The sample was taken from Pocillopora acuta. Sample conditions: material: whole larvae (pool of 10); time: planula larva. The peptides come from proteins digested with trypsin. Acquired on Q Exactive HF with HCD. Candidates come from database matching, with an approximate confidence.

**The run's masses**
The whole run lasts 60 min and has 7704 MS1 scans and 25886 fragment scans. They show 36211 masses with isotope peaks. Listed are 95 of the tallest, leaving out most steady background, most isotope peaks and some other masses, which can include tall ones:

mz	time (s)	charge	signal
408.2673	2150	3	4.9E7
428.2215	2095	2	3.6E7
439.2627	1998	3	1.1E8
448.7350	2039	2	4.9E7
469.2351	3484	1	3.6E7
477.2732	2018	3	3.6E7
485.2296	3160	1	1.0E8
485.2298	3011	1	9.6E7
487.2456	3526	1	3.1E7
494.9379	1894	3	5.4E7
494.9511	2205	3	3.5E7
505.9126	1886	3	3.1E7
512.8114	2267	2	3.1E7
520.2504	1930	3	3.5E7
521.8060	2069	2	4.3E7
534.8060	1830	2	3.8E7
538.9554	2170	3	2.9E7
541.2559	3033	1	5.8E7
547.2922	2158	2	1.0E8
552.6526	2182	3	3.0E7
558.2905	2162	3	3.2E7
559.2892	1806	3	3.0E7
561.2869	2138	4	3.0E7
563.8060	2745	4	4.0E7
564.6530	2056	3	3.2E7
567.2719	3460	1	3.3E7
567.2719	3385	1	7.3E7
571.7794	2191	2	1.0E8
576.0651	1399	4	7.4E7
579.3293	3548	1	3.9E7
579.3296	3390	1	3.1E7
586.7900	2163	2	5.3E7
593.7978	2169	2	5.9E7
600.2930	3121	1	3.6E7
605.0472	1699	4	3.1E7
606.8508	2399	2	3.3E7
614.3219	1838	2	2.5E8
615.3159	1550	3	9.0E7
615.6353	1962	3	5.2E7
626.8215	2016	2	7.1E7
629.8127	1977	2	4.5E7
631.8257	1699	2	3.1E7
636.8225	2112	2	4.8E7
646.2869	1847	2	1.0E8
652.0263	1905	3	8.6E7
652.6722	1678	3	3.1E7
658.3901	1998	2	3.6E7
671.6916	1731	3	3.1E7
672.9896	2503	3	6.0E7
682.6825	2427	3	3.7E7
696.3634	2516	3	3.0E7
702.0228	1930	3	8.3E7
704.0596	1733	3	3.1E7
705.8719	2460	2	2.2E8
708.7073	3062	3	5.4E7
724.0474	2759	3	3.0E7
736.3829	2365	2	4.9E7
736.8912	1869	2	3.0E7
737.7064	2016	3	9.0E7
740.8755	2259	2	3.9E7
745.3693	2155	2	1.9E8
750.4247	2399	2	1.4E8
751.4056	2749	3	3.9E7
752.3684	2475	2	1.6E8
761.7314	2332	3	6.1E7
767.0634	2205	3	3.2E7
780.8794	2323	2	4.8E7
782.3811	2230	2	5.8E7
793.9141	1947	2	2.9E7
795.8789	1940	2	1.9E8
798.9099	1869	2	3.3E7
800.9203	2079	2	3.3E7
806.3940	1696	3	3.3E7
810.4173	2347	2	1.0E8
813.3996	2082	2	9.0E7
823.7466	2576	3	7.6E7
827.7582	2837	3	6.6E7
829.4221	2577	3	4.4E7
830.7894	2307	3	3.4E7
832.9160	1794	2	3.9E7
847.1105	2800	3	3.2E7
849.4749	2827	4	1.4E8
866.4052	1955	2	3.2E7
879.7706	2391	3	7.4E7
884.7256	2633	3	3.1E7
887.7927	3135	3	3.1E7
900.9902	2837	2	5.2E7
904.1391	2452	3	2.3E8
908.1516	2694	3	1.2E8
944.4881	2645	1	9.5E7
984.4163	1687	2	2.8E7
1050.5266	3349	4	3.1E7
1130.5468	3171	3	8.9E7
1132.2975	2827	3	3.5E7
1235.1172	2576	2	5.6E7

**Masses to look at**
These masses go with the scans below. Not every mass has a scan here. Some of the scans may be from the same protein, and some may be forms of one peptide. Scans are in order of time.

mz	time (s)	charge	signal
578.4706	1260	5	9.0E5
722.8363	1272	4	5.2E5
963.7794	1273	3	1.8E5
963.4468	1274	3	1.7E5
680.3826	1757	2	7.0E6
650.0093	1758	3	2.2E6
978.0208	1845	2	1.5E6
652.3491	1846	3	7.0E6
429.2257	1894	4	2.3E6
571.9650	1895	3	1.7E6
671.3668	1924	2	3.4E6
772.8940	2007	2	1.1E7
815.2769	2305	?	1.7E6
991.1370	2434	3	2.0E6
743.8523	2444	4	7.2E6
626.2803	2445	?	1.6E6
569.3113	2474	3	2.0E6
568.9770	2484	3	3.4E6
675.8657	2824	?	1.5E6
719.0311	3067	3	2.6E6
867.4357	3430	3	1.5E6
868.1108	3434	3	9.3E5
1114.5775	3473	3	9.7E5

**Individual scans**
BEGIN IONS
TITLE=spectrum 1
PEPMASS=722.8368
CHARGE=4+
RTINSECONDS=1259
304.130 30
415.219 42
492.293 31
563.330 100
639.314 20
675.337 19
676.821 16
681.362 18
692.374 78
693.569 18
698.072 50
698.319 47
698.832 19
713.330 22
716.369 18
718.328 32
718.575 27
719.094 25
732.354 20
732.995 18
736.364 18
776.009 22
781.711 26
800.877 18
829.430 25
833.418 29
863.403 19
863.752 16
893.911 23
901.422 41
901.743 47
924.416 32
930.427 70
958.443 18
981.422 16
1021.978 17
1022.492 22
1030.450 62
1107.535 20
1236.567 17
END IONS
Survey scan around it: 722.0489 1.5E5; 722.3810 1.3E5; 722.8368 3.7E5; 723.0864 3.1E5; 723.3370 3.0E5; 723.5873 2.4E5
Peaks accounted for:
m/z 415.22: y7 2+
m/z 492.29: y4
m/z 563.33: y5
m/z 675.34: y11 2+
m/z 692.37: y6
m/z 698.07: y23 4+
m/z 698.32: y23 4+ 13C
m/z 713.33: b12 2+
m/z 718.33: precursor-H2O 4+
m/z 718.58: precursor-NH3 4+
m/z 732.35: y12 2+
m/z 733.00: b18 3+
m/z 776.01: b19 3+
m/z 781.71: y19 3+
m/z 800.88: y13 2+
m/z 829.43: y7
m/z 893.91: y15 2+
m/z 901.42: y22 3+
m/z 930.43: y23 3+
m/z 1030.45: b17 2+
m/z 1107.54: y9
m/z 1236.57: y10
Rank 1: VSDEDHYKKGEHNLEYDHEAFLGR (0.99)

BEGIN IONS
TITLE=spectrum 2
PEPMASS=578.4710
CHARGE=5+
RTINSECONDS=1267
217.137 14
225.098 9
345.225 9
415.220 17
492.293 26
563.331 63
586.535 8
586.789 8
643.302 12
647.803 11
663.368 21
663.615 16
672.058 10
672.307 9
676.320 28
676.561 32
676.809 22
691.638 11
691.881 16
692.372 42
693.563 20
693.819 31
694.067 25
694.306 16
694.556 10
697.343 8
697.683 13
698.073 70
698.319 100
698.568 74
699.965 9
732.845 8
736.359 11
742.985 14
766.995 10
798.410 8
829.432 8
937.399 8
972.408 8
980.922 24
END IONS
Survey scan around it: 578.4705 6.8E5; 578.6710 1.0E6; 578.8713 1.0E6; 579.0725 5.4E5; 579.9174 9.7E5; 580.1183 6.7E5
The same neutral mass as scan 1, in a different charge state and at about the same time. Recurring here: scan 1's y4, y5, y6, y7 and y7 2+.
Peaks accounted for:
m/z 345.23: y3
m/z 415.22: y7 2+
m/z 492.29: y4
m/z 563.33: y5
m/z 692.37: y6
m/z 829.43: y7
Rank 1: VSDEDHYKKGEHNLEYDHEAFLGR (0.60)

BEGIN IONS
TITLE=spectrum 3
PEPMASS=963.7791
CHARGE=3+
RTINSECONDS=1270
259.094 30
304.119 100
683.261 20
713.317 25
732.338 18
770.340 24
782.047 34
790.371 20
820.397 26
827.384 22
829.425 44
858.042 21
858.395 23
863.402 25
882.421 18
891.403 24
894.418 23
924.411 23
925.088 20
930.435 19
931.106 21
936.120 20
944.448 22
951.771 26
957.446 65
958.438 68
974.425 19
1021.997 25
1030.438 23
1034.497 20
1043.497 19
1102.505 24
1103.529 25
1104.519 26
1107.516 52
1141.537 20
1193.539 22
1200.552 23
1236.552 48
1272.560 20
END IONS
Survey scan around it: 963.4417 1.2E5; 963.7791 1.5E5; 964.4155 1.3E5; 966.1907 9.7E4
Peaks accounted for:
m/z 683.26: b6
m/z 713.32: b12 2+
m/z 732.34: y12 2+
m/z 770.34: b13 2+
m/z 829.43: y7
m/z 891.40: b15 2+
m/z 944.45: y8
m/z 957.45: precursor-H2O 3+
m/z 974.43: b8
m/z 1022.00: y17 2+
m/z 1030.44: b17 2+
m/z 1102.51: b9
m/z 1103.53: y18 2+
m/z 1107.52: y9
m/z 1236.55: y10
m/z 1272.56: b21 2+
Rank 1: VSDEDHYKKGEHNLEYDHEAFLGR selected as M+1 (0.90)

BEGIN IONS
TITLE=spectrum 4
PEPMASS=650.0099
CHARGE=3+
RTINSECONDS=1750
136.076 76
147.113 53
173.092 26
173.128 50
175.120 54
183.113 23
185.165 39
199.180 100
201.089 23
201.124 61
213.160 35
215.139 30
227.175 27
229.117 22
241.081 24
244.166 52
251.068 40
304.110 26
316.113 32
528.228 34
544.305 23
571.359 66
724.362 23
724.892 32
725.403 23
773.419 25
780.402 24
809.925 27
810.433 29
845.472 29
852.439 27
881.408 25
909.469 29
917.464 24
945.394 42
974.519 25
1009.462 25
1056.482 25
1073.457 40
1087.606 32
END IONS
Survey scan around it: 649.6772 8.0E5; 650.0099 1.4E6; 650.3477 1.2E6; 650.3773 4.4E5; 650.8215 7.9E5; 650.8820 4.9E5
Peaks accounted for:
m/z 173.13: a2
m/z 175.12: y1
m/z 183.11: b2-H2O
m/z 201.12: b2
m/z 571.36: y5
m/z 773.42: y7
m/z 809.93: y15 2+
m/z 810.43: y15 2+ 13C
m/z 917.46: y17 2+
Rank 1: LSQAEFIEGAKSDPSIVR selected as M+1 (0.85)

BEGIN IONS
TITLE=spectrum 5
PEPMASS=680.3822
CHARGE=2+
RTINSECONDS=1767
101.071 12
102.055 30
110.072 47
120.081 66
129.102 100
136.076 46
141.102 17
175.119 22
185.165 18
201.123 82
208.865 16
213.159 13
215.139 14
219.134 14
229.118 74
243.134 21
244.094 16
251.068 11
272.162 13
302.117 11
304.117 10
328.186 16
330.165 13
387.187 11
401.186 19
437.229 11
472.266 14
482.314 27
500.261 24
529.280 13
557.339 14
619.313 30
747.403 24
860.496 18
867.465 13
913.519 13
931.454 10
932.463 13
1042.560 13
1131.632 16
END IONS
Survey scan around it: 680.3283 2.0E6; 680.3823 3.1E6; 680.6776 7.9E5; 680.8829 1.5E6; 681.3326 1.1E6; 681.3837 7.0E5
Peaks accounted for: -
Rank 1: no reliable match

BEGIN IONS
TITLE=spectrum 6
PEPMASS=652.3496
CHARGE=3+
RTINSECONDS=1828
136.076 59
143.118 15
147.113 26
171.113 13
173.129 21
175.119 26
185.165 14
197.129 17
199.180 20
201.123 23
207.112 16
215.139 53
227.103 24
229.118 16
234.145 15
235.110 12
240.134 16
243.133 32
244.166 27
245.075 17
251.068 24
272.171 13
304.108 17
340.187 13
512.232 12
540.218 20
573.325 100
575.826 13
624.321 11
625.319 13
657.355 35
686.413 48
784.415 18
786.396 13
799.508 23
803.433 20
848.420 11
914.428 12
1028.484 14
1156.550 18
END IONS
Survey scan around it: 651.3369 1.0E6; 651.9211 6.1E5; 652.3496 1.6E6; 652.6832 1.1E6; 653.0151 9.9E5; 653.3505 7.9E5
Peaks accounted for:
m/z 147.11: y1
m/z 215.14: a2
m/z 234.15: y2
m/z 243.13: b2
m/z 340.19: int. LPE
m/z 573.33: y5
m/z 686.41: y6
m/z 784.42: b7
m/z 1028.48: b9
m/z 1156.55: b10
Rank 1: IEDQKAVDEQILPEISK (0.99)

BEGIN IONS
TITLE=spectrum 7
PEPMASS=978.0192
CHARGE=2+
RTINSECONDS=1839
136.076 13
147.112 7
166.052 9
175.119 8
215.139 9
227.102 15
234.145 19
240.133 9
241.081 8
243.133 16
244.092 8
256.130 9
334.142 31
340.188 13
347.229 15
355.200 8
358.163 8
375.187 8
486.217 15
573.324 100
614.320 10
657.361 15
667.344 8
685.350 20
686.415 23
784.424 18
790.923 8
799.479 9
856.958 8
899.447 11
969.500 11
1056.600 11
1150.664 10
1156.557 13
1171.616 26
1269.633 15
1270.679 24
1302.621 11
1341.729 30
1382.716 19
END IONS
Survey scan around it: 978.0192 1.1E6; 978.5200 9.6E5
The same neutral mass as scan 6, at another charge and at about the same time. The peaks in common include that scan's b2, b7, b10, y1, y2, y5 and y6.
Peaks accounted for:
m/z 147.11: y1
m/z 215.14: a2
m/z 227.10: int. PE
m/z 234.15: y2
m/z 243.13: b2
m/z 244.09: int. DQ
m/z 340.19: int. LPE
m/z 347.23: y3
m/z 358.16: b3
m/z 486.22: b4
m/z 573.32: y5
m/z 614.32: b5
m/z 657.36: a6
m/z 667.34: b6-H2O
m/z 685.35: b6
m/z 686.42: y6
m/z 784.42: b7
m/z 790.92: y14-NH3 2+
m/z 799.48: y7
m/z 856.96: y15 2+
m/z 899.45: b8
m/z 969.50: precursor-NH3 2+
m/z 1056.60: y9
m/z 1156.56: b10
m/z 1171.62: y10
m/z 1269.63: b11
m/z 1270.68: y11
m/z 1341.73: y12
m/z 1382.72: b12
Rank 1: IEDQKAVDEQILPEISK (0.99)

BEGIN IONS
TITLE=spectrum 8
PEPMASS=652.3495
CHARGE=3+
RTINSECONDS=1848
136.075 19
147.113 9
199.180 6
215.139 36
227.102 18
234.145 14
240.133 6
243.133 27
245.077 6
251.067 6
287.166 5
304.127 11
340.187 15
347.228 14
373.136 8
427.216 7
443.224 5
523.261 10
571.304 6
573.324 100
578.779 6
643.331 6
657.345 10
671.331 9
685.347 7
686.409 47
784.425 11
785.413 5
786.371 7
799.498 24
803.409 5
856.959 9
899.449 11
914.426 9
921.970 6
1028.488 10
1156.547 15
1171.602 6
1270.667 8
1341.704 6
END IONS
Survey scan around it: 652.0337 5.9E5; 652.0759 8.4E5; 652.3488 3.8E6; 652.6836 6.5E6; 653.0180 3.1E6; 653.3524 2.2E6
The same precursor as scan 6 and at about the same time. Recurring here: that scan's b2, b7, b9, b10, y1, y2, y5 and y6.
Peaks accounted for:
m/z 147.11: y1
m/z 215.14: a2
m/z 227.10: int. PE
m/z 234.15: y2
m/z 243.13: b2
m/z 245.08: int. ED
m/z 287.17: y5 2+
m/z 340.19: int. LPE
m/z 347.23: y3
m/z 373.14: int. EDQ
m/z 427.22: int. PEIS
m/z 443.22: int. DQKA
m/z 573.32: y5
m/z 578.78: b10 2+
m/z 685.35: b6
m/z 686.41: y6
m/z 784.43: b7
m/z 799.50: y7
m/z 856.96: y15 2+
m/z 899.45: b8
m/z 1028.49: b9
m/z 1156.55: b10
Rank 1: IEDQKAVDEQILPEISK (0.99)

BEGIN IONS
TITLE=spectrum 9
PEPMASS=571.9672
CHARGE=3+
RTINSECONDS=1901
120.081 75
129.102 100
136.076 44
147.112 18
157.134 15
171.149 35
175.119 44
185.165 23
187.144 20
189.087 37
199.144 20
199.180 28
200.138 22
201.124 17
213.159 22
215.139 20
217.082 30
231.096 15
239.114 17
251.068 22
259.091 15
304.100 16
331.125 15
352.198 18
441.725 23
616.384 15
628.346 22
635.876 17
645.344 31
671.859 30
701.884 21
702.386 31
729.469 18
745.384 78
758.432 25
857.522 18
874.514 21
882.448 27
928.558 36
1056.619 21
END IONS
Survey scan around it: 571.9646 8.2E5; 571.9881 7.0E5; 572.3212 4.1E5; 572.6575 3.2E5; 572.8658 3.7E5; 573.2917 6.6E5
Peaks accounted for:
m/z 120.08: F immonium
m/z 175.12: y1
m/z 231.10: a2
m/z 259.09: b2
m/z 441.73: y7 2+
m/z 628.35: y10 2+
m/z 671.86: y11 2+
m/z 745.38: y6
m/z 882.45: y7
Rank 1: EELSFLLHPEESKR (0.90)
Likely co-fragmented peptide: SENITLQAQIEALKR, charge 3, m/z 571.99; its peaks: b2 217.08, b3 331.13, y7 857.52, y8 928.56, y9 1056.62

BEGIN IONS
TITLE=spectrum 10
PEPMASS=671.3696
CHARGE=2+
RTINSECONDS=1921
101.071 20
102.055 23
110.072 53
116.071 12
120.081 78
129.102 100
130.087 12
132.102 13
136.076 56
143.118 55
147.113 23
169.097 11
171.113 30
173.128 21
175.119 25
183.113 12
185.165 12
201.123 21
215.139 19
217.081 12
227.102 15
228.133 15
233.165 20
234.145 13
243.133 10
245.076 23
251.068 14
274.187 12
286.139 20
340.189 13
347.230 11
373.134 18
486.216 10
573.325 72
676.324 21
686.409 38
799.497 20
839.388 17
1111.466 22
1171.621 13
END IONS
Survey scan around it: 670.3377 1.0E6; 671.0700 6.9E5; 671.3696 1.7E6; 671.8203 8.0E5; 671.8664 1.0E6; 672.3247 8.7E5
Against scan 7, the neutral mass is about 613.30 Da lighter. The peaks in common include that scan's y1, y2, y3, y5, y6, y7 and y10. Moved by the same mass: that scan's b8 to 286.14 (b3 here).
Peaks accounted for:
m/z 101.07: Q immonium
m/z 102.06: E immonium
m/z 129.10: y1-H2O
m/z 130.09: y1-NH3
m/z 143.12: a2
m/z 147.11: y1
m/z 171.11: b2
m/z 234.15: y2
m/z 286.14: b3
m/z 340.19: int. LPE
m/z 347.23: y3
m/z 373.13: int. DEQ
m/z 573.33: y5
m/z 686.41: y6
m/z 799.50: y7
m/z 1171.62: y10
Rank 1: AVDEQILPEISK (0.99)

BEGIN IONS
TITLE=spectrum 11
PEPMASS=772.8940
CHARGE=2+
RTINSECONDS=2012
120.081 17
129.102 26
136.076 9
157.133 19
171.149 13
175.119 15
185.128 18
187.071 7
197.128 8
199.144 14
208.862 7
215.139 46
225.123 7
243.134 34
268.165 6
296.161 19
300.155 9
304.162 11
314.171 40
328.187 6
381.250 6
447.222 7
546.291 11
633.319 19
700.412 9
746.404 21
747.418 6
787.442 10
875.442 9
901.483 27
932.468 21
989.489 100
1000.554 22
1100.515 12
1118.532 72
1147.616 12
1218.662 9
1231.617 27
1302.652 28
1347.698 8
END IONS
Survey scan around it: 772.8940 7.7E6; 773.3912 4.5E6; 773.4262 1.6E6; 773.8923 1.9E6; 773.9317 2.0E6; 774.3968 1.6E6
Peaks accounted for:
m/z 157.13: int. IA-CO
m/z 175.12: y1
m/z 185.13: int. IA
m/z 187.07: int. EG
m/z 215.14: a2
m/z 225.12: b2-H2O
m/z 243.13: b2
m/z 296.16: b3-H2O
m/z 300.16: int. LEG
m/z 304.16: y2
m/z 314.17: b3
m/z 546.29: y4
m/z 633.32: y5
m/z 746.40: y6
m/z 875.44: y7
m/z 932.47: y8
m/z 989.49: y9
m/z 1100.52: y10-H2O
m/z 1118.53: y10
m/z 1231.62: y11
m/z 1302.65: y12
Rank 1: EIALEGGELSIEER (0.99)

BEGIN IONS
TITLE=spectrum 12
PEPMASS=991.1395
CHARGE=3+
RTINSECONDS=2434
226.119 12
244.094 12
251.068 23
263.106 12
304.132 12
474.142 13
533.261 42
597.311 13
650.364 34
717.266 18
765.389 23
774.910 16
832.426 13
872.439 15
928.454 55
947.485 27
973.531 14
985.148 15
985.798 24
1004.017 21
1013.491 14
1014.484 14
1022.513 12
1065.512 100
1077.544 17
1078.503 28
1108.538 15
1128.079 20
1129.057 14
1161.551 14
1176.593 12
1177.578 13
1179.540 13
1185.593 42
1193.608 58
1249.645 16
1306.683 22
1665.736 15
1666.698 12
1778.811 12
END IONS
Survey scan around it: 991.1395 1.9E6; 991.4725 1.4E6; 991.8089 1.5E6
Peaks accounted for:
m/z 244.09: b3
m/z 474.14: b5
m/z 533.26: y9 2+
m/z 597.31: y10 2+
m/z 650.36: y6
m/z 717.27: b7
m/z 765.39: y7
m/z 774.91: y13 2+
m/z 832.43: y14 2+
m/z 928.45: y8
m/z 947.49: y16 2+
m/z 985.15: precursor-H2O 3+
m/z 1004.02: y17 2+
m/z 1013.49: b18-H2O 2+
m/z 1065.51: y9
m/z 1077.54: y18 2+
m/z 1128.08: y19 2+
m/z 1176.59: y10-NH3
m/z 1185.59: y20 2+
m/z 1193.61: y10
m/z 1249.65: y21 2+
m/z 1306.68: y11
m/z 1665.74: b15
m/z 1778.81: b16
Rank 1: AGDDDKDTFLTEDELIKHYDIFAGSR (0.99)

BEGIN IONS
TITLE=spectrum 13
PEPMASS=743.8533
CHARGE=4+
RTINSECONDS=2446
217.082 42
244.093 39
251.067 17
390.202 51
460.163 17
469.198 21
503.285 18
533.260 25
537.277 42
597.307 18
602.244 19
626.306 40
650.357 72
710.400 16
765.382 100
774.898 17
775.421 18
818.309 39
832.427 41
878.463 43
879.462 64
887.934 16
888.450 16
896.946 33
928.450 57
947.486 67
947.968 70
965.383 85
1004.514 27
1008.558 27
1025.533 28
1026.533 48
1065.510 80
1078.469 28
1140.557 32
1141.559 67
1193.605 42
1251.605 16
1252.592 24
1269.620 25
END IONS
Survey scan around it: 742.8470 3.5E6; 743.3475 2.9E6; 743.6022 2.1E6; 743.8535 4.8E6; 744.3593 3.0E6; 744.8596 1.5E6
Peaks accounted for:
m/z 217.08: int. DT
m/z 244.09: b3
m/z 390.20: y4
m/z 533.26: y9 2+
m/z 537.28: y5
m/z 597.31: y10 2+
m/z 602.24: b6
m/z 650.36: y6
m/z 710.40: y12 2+
m/z 765.38: y7
m/z 774.90: y13 2+
m/z 818.31: b8
m/z 832.43: y14 2+
m/z 887.93: y15-H2O 2+
m/z 888.45: y15-NH3 2+
m/z 896.95: y15 2+
m/z 928.45: y8
m/z 947.49: y16 2+
m/z 965.38: b9
m/z 1065.51: y9
m/z 1078.47: b10
m/z 1193.61: y10
Rank 1: AGDDDKDTFLTEDELIKHYDIFAGSR selected as M+1 (0.99)

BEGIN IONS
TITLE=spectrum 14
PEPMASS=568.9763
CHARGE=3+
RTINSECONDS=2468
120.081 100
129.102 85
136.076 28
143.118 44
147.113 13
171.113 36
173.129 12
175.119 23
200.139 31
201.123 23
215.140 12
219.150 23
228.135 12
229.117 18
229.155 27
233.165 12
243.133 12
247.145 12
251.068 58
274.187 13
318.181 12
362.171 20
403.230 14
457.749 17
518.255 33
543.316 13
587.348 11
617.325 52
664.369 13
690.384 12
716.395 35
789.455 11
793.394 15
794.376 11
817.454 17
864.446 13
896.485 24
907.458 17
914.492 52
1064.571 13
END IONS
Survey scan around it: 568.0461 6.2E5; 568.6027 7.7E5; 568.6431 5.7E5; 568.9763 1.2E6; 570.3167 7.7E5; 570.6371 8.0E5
Peaks accounted for:
m/z 120.08: F immonium
m/z 129.10: y1-H2O
m/z 147.11: y1
m/z 200.14: a2
m/z 201.12: y2-NH3
m/z 228.14: b2
m/z 664.37: y6
m/z 864.45: y8
m/z 1064.57: y10
Rank 1: NLDGKLSLAEFIEGAK (0.90)

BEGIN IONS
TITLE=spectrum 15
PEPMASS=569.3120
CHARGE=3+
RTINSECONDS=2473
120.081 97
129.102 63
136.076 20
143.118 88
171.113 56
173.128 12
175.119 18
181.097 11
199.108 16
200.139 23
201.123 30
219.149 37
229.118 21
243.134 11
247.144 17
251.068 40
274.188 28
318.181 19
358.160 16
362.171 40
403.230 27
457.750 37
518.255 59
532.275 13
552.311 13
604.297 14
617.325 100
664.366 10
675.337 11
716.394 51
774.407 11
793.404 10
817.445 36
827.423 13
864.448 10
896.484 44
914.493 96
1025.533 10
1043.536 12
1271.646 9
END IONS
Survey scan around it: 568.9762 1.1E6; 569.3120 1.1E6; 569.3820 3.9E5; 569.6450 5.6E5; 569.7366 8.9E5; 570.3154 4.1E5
Peaks accounted for:
m/z 120.08: F immonium
m/z 129.10: y1-H2O
m/z 200.14: a2
m/z 201.12: y2-NH3
m/z 664.37: y6
m/z 793.40: y7
m/z 864.45: y8
Rank 1: NLDGKLSLAEFIEGAK selected as M+1 (0.45) or N(+0.98)LDGKLSLAEFIEGAK (0.10)

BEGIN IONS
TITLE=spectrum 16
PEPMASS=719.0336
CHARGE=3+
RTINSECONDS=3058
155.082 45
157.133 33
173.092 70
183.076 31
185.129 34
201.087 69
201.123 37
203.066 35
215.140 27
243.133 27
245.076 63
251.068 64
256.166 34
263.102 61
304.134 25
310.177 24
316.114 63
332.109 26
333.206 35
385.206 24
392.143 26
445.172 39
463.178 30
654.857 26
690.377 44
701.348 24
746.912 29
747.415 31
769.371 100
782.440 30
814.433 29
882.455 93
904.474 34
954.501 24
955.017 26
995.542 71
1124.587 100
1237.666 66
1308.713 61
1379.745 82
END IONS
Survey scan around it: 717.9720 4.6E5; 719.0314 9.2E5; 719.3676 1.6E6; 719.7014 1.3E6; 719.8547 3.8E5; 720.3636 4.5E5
Peaks accounted for:
m/z 157.13: int. AI-CO
m/z 173.09: a2
m/z 183.08: b2-H2O
m/z 185.13: int. AI
m/z 201.09: b2
m/z 201.12: int. LS
m/z 215.14: int. LE-CO
m/z 243.13: int. LE
m/z 245.08: int. DE
m/z 256.17: int. AIA
m/z 263.10: int. FD
m/z 310.18: y2
m/z 316.11: int. DEA
m/z 332.11: int. SED
m/z 385.21: int. EAIA
m/z 392.14: int. FDE
m/z 445.17: b4-H2O
m/z 463.18: b4
m/z 654.86: y11 2+
m/z 690.38: y12 2+
m/z 746.91: y13 2+
m/z 747.42: y13 2+ 13C
m/z 769.37: y6
m/z 782.44: y14 2+
m/z 882.46: y7
m/z 904.47: y16 2+
m/z 995.54: y8
m/z 1124.59: y9
m/z 1237.67: y10
m/z 1308.71: y11
m/z 1379.75: y12
Rank 1: EAFDEAIAALELLSEDKYK (0.99)

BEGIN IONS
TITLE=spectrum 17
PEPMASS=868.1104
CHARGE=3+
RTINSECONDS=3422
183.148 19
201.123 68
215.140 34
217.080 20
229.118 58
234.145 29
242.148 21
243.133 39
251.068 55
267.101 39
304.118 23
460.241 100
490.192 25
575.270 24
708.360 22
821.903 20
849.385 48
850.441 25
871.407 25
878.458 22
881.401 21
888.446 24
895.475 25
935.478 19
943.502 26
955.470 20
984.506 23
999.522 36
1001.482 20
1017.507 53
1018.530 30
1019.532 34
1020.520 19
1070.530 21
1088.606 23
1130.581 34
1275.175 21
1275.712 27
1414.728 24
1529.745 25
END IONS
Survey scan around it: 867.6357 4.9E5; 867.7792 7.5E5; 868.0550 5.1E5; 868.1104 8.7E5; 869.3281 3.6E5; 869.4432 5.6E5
Peaks accounted for:
m/z 234.15: y2
m/z 460.24: y4
m/z 490.19: b5
m/z 575.27: y5
m/z 871.41: y8-NH3
m/z 878.46: y16 2+
m/z 888.45: y8
m/z 999.52: y18 2+
m/z 1130.58: y10
m/z 1414.73: y13
m/z 1529.75: y14
Rank 1: GICSEILELLDGNLIENAKDPESK selected as M+2 (0.90)

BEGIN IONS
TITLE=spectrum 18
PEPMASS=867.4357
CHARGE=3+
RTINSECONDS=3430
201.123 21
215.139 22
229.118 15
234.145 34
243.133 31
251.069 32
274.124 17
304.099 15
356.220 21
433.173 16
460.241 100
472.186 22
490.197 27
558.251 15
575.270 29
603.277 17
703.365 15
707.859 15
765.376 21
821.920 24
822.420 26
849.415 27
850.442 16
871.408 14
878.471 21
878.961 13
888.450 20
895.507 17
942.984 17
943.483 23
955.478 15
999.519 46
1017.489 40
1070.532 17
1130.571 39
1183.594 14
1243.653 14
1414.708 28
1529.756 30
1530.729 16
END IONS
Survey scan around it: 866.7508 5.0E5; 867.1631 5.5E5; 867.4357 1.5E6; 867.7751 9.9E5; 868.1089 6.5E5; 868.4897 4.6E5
Peaks accounted for:
m/z 201.12: int. LD-CO
m/z 215.14: int. EI-CO
m/z 229.12: int. LD
m/z 234.15: y2
m/z 243.13: int. EI
m/z 274.12: b3
m/z 356.22: int. EIL
m/z 433.17: int. ICSE
m/z 460.24: y4
m/z 472.19: b5-H2O
m/z 490.20: b5
m/z 558.25: y5-NH3
m/z 575.27: y5
m/z 603.28: b6
m/z 703.37: y6
m/z 707.86: y13 2+
m/z 765.38: y14 2+
m/z 821.92: y15 2+
m/z 822.42: y15 2+ 13C
m/z 871.41: y8-NH3
m/z 878.47: y16 2+
m/z 888.45: y8
m/z 942.98: y17 2+
m/z 943.48: y17 2+ 13C
m/z 999.52: y18 2+
m/z 1017.49: y9
m/z 1130.57: y10
m/z 1243.65: y11
m/z 1414.71: y13
m/z 1529.76: y14
Rank 1: GICSEILELLDGNLIENAKDPESK (0.90)

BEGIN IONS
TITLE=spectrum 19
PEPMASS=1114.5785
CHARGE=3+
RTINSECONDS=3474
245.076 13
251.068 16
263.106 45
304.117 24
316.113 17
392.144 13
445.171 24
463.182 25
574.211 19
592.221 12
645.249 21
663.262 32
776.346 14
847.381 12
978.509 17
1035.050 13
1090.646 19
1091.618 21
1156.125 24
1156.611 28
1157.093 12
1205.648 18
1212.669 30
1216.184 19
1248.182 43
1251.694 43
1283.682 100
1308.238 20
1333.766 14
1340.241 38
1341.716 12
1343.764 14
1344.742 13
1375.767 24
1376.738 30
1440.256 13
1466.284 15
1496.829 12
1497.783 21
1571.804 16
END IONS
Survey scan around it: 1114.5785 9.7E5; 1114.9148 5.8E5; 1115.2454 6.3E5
Compared with scan 16, this peptide measures about 1186.63 Da heavier. Recurring here: scan 16's b4. Shifted by that mass, divided by the ion's charge: scan 16's y2 to 1496.83 (y12 here), y11 2+ to 1248.18 (y21 2+ here), y12 2+ to 1283.68 (y22 2+ here), y13 2+ to 1340.24 (y23 2+ here), y14 2+ to 1375.77 (y24 2+ here).
Peaks accounted for:
m/z 245.08: int. DE
m/z 304.12: int. DST
m/z 316.11: int. DEA
m/z 392.14: int. FDE
m/z 445.17: b4-H2O
m/z 463.18: b4
m/z 574.21: b5-H2O
m/z 592.22: b5
m/z 645.25: b6-H2O
m/z 663.26: b6
m/z 776.35: b7
m/z 847.38: b8
m/z 978.51: y16 2+
m/z 1035.05: y17 2+
m/z 1090.65: y9
m/z 1156.13: y19 2+
m/z 1205.65: y10
m/z 1212.67: y20 2+
m/z 1216.18: y21-CH4SO 2+
m/z 1248.18: y21 2+
m/z 1251.69: y22-CH4SO 2+
m/z 1283.68: y22 2+
m/z 1308.24: y23-CH4SO 2+
m/z 1333.77: y11
m/z 1340.24: y23 2+
m/z 1343.76: y24-CH4SO 2+
m/z 1375.77: y24 2+
m/z 1440.26: y25 2+
m/z 1496.83: y12
m/z 1497.78: y26 2+
Rank 1: EAFDEAIAALELLSEDKYKDSTLIM(+15.99)QLLR (0.99)

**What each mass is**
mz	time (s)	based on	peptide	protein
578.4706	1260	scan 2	VSDEDHYKKGEHNLEYDHEAFLGR (uncertain)	EF-hand domain-containing protein (A0A3M6TVG3), if the peptide is right
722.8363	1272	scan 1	VSDEDHYKKGEHNLEYDHEAFLGR	EF-hand domain-containing protein (A0A3M6TVG3)
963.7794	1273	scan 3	VSDEDHYKKGEHNLEYDHEAFLGR selected as M+1	EF-hand domain-containing protein (A0A3M6TVG3)
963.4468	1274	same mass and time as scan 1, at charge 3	VSDEDHYKKGEHNLEYDHEAFLGR	EF-hand domain-containing protein (A0A3M6TVG3)
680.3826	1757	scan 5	unknown	-
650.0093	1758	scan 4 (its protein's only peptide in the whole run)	LSQAEFIEGAKSDPSIVR selected as M+1	EF-hand domain-containing protein (A0A3M6T7F1) (rests on one peptide)
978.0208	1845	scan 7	IEDQKAVDEQILPEISK	Large ribosomal subunit protein eL6 (A0A3M6TIJ8)
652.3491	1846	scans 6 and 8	IEDQKAVDEQILPEISK	Large ribosomal subunit protein eL6 (A0A3M6TIJ8)
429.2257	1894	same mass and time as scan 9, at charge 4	EELSFLLHPEESKR	EF-hand domain-containing protein (A0A3M6TVG3)
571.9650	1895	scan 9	EELSFLLHPEESKR	EF-hand domain-containing protein (A0A3M6TVG3)
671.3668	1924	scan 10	AVDEQILPEISK	Large ribosomal subunit protein eL6 (A0A3M6TIJ8)
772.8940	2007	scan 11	EIALEGGELSIEER	14-3-3 domain-containing protein (A0A3M6TIC7)
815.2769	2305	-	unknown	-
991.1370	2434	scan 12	AGDDDKDTFLTEDELIKHYDIFAGSR	EF-hand domain-containing protein (A0A3M6TVG3)
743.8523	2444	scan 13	AGDDDKDTFLTEDELIKHYDIFAGSR selected as M+1	EF-hand domain-containing protein (A0A3M6TVG3)
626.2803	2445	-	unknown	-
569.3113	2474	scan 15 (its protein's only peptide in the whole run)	NLDGKLSLAEFIEGAK selected as M+1 (only a guess)	EF-hand domain-containing protein (A0A3M6T7F1), if the peptide is right (rests on one peptide)
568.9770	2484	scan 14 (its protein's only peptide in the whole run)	NLDGKLSLAEFIEGAK	EF-hand domain-containing protein (A0A3M6T7F1) (rests on one peptide)
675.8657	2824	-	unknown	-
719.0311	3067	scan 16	EAFDEAIAALELLSEDKYK	14-3-3 domain-containing protein (A0A3M6TIC7)
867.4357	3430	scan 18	GICSEILELLDGNLIENAKDPESK	14-3-3 domain-containing protein (A0A3M6TIC7)
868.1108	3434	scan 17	GICSEILELLDGNLIENAKDPESK selected as M+2	14-3-3 domain-containing protein (A0A3M6TIC7)
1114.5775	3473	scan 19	EAFDEAIAALELLSEDKYKDSTLIM(+15.99)QLLR	14-3-3 domain-containing protein (A0A3M6TIC7)

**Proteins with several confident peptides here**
- Scans 1, 3, 9, 12 and 13: 3 peptides of EF-hand domain-containing protein (pdam_00000854, A0A3M6TVG3, Pocillopora damicornis). These scans cover residues 33-56, 211-224 and 310-335 of its 347 residues. Scan 2 may belong here too.
- Scans 4 and 14: 2 peptides of EF-hand domain-containing protein (pdam_00008927, A0A3M6T7F1, Pocillopora damicornis). These scans cover residues 337-352 and 521-538 of its 549 residues. Scan 15 may belong here too.
- Scans 6, 7, 8 and 10: 2 peptides of Large ribosomal subunit protein eL6 (pdam_00013985, A0A3M6TIJ8, Pocillopora damicornis). These scans cover residues 198-214 of its 239 residues.
- Scans 11, 16, 17, 18 and 19: 4 peptides of 14-3-3 domain-containing protein (pdam_00013981, A0A3M6TIC7, Pocillopora damicornis). These scans cover residues 29-42, 92-115 and 197-225 of its 381 residues.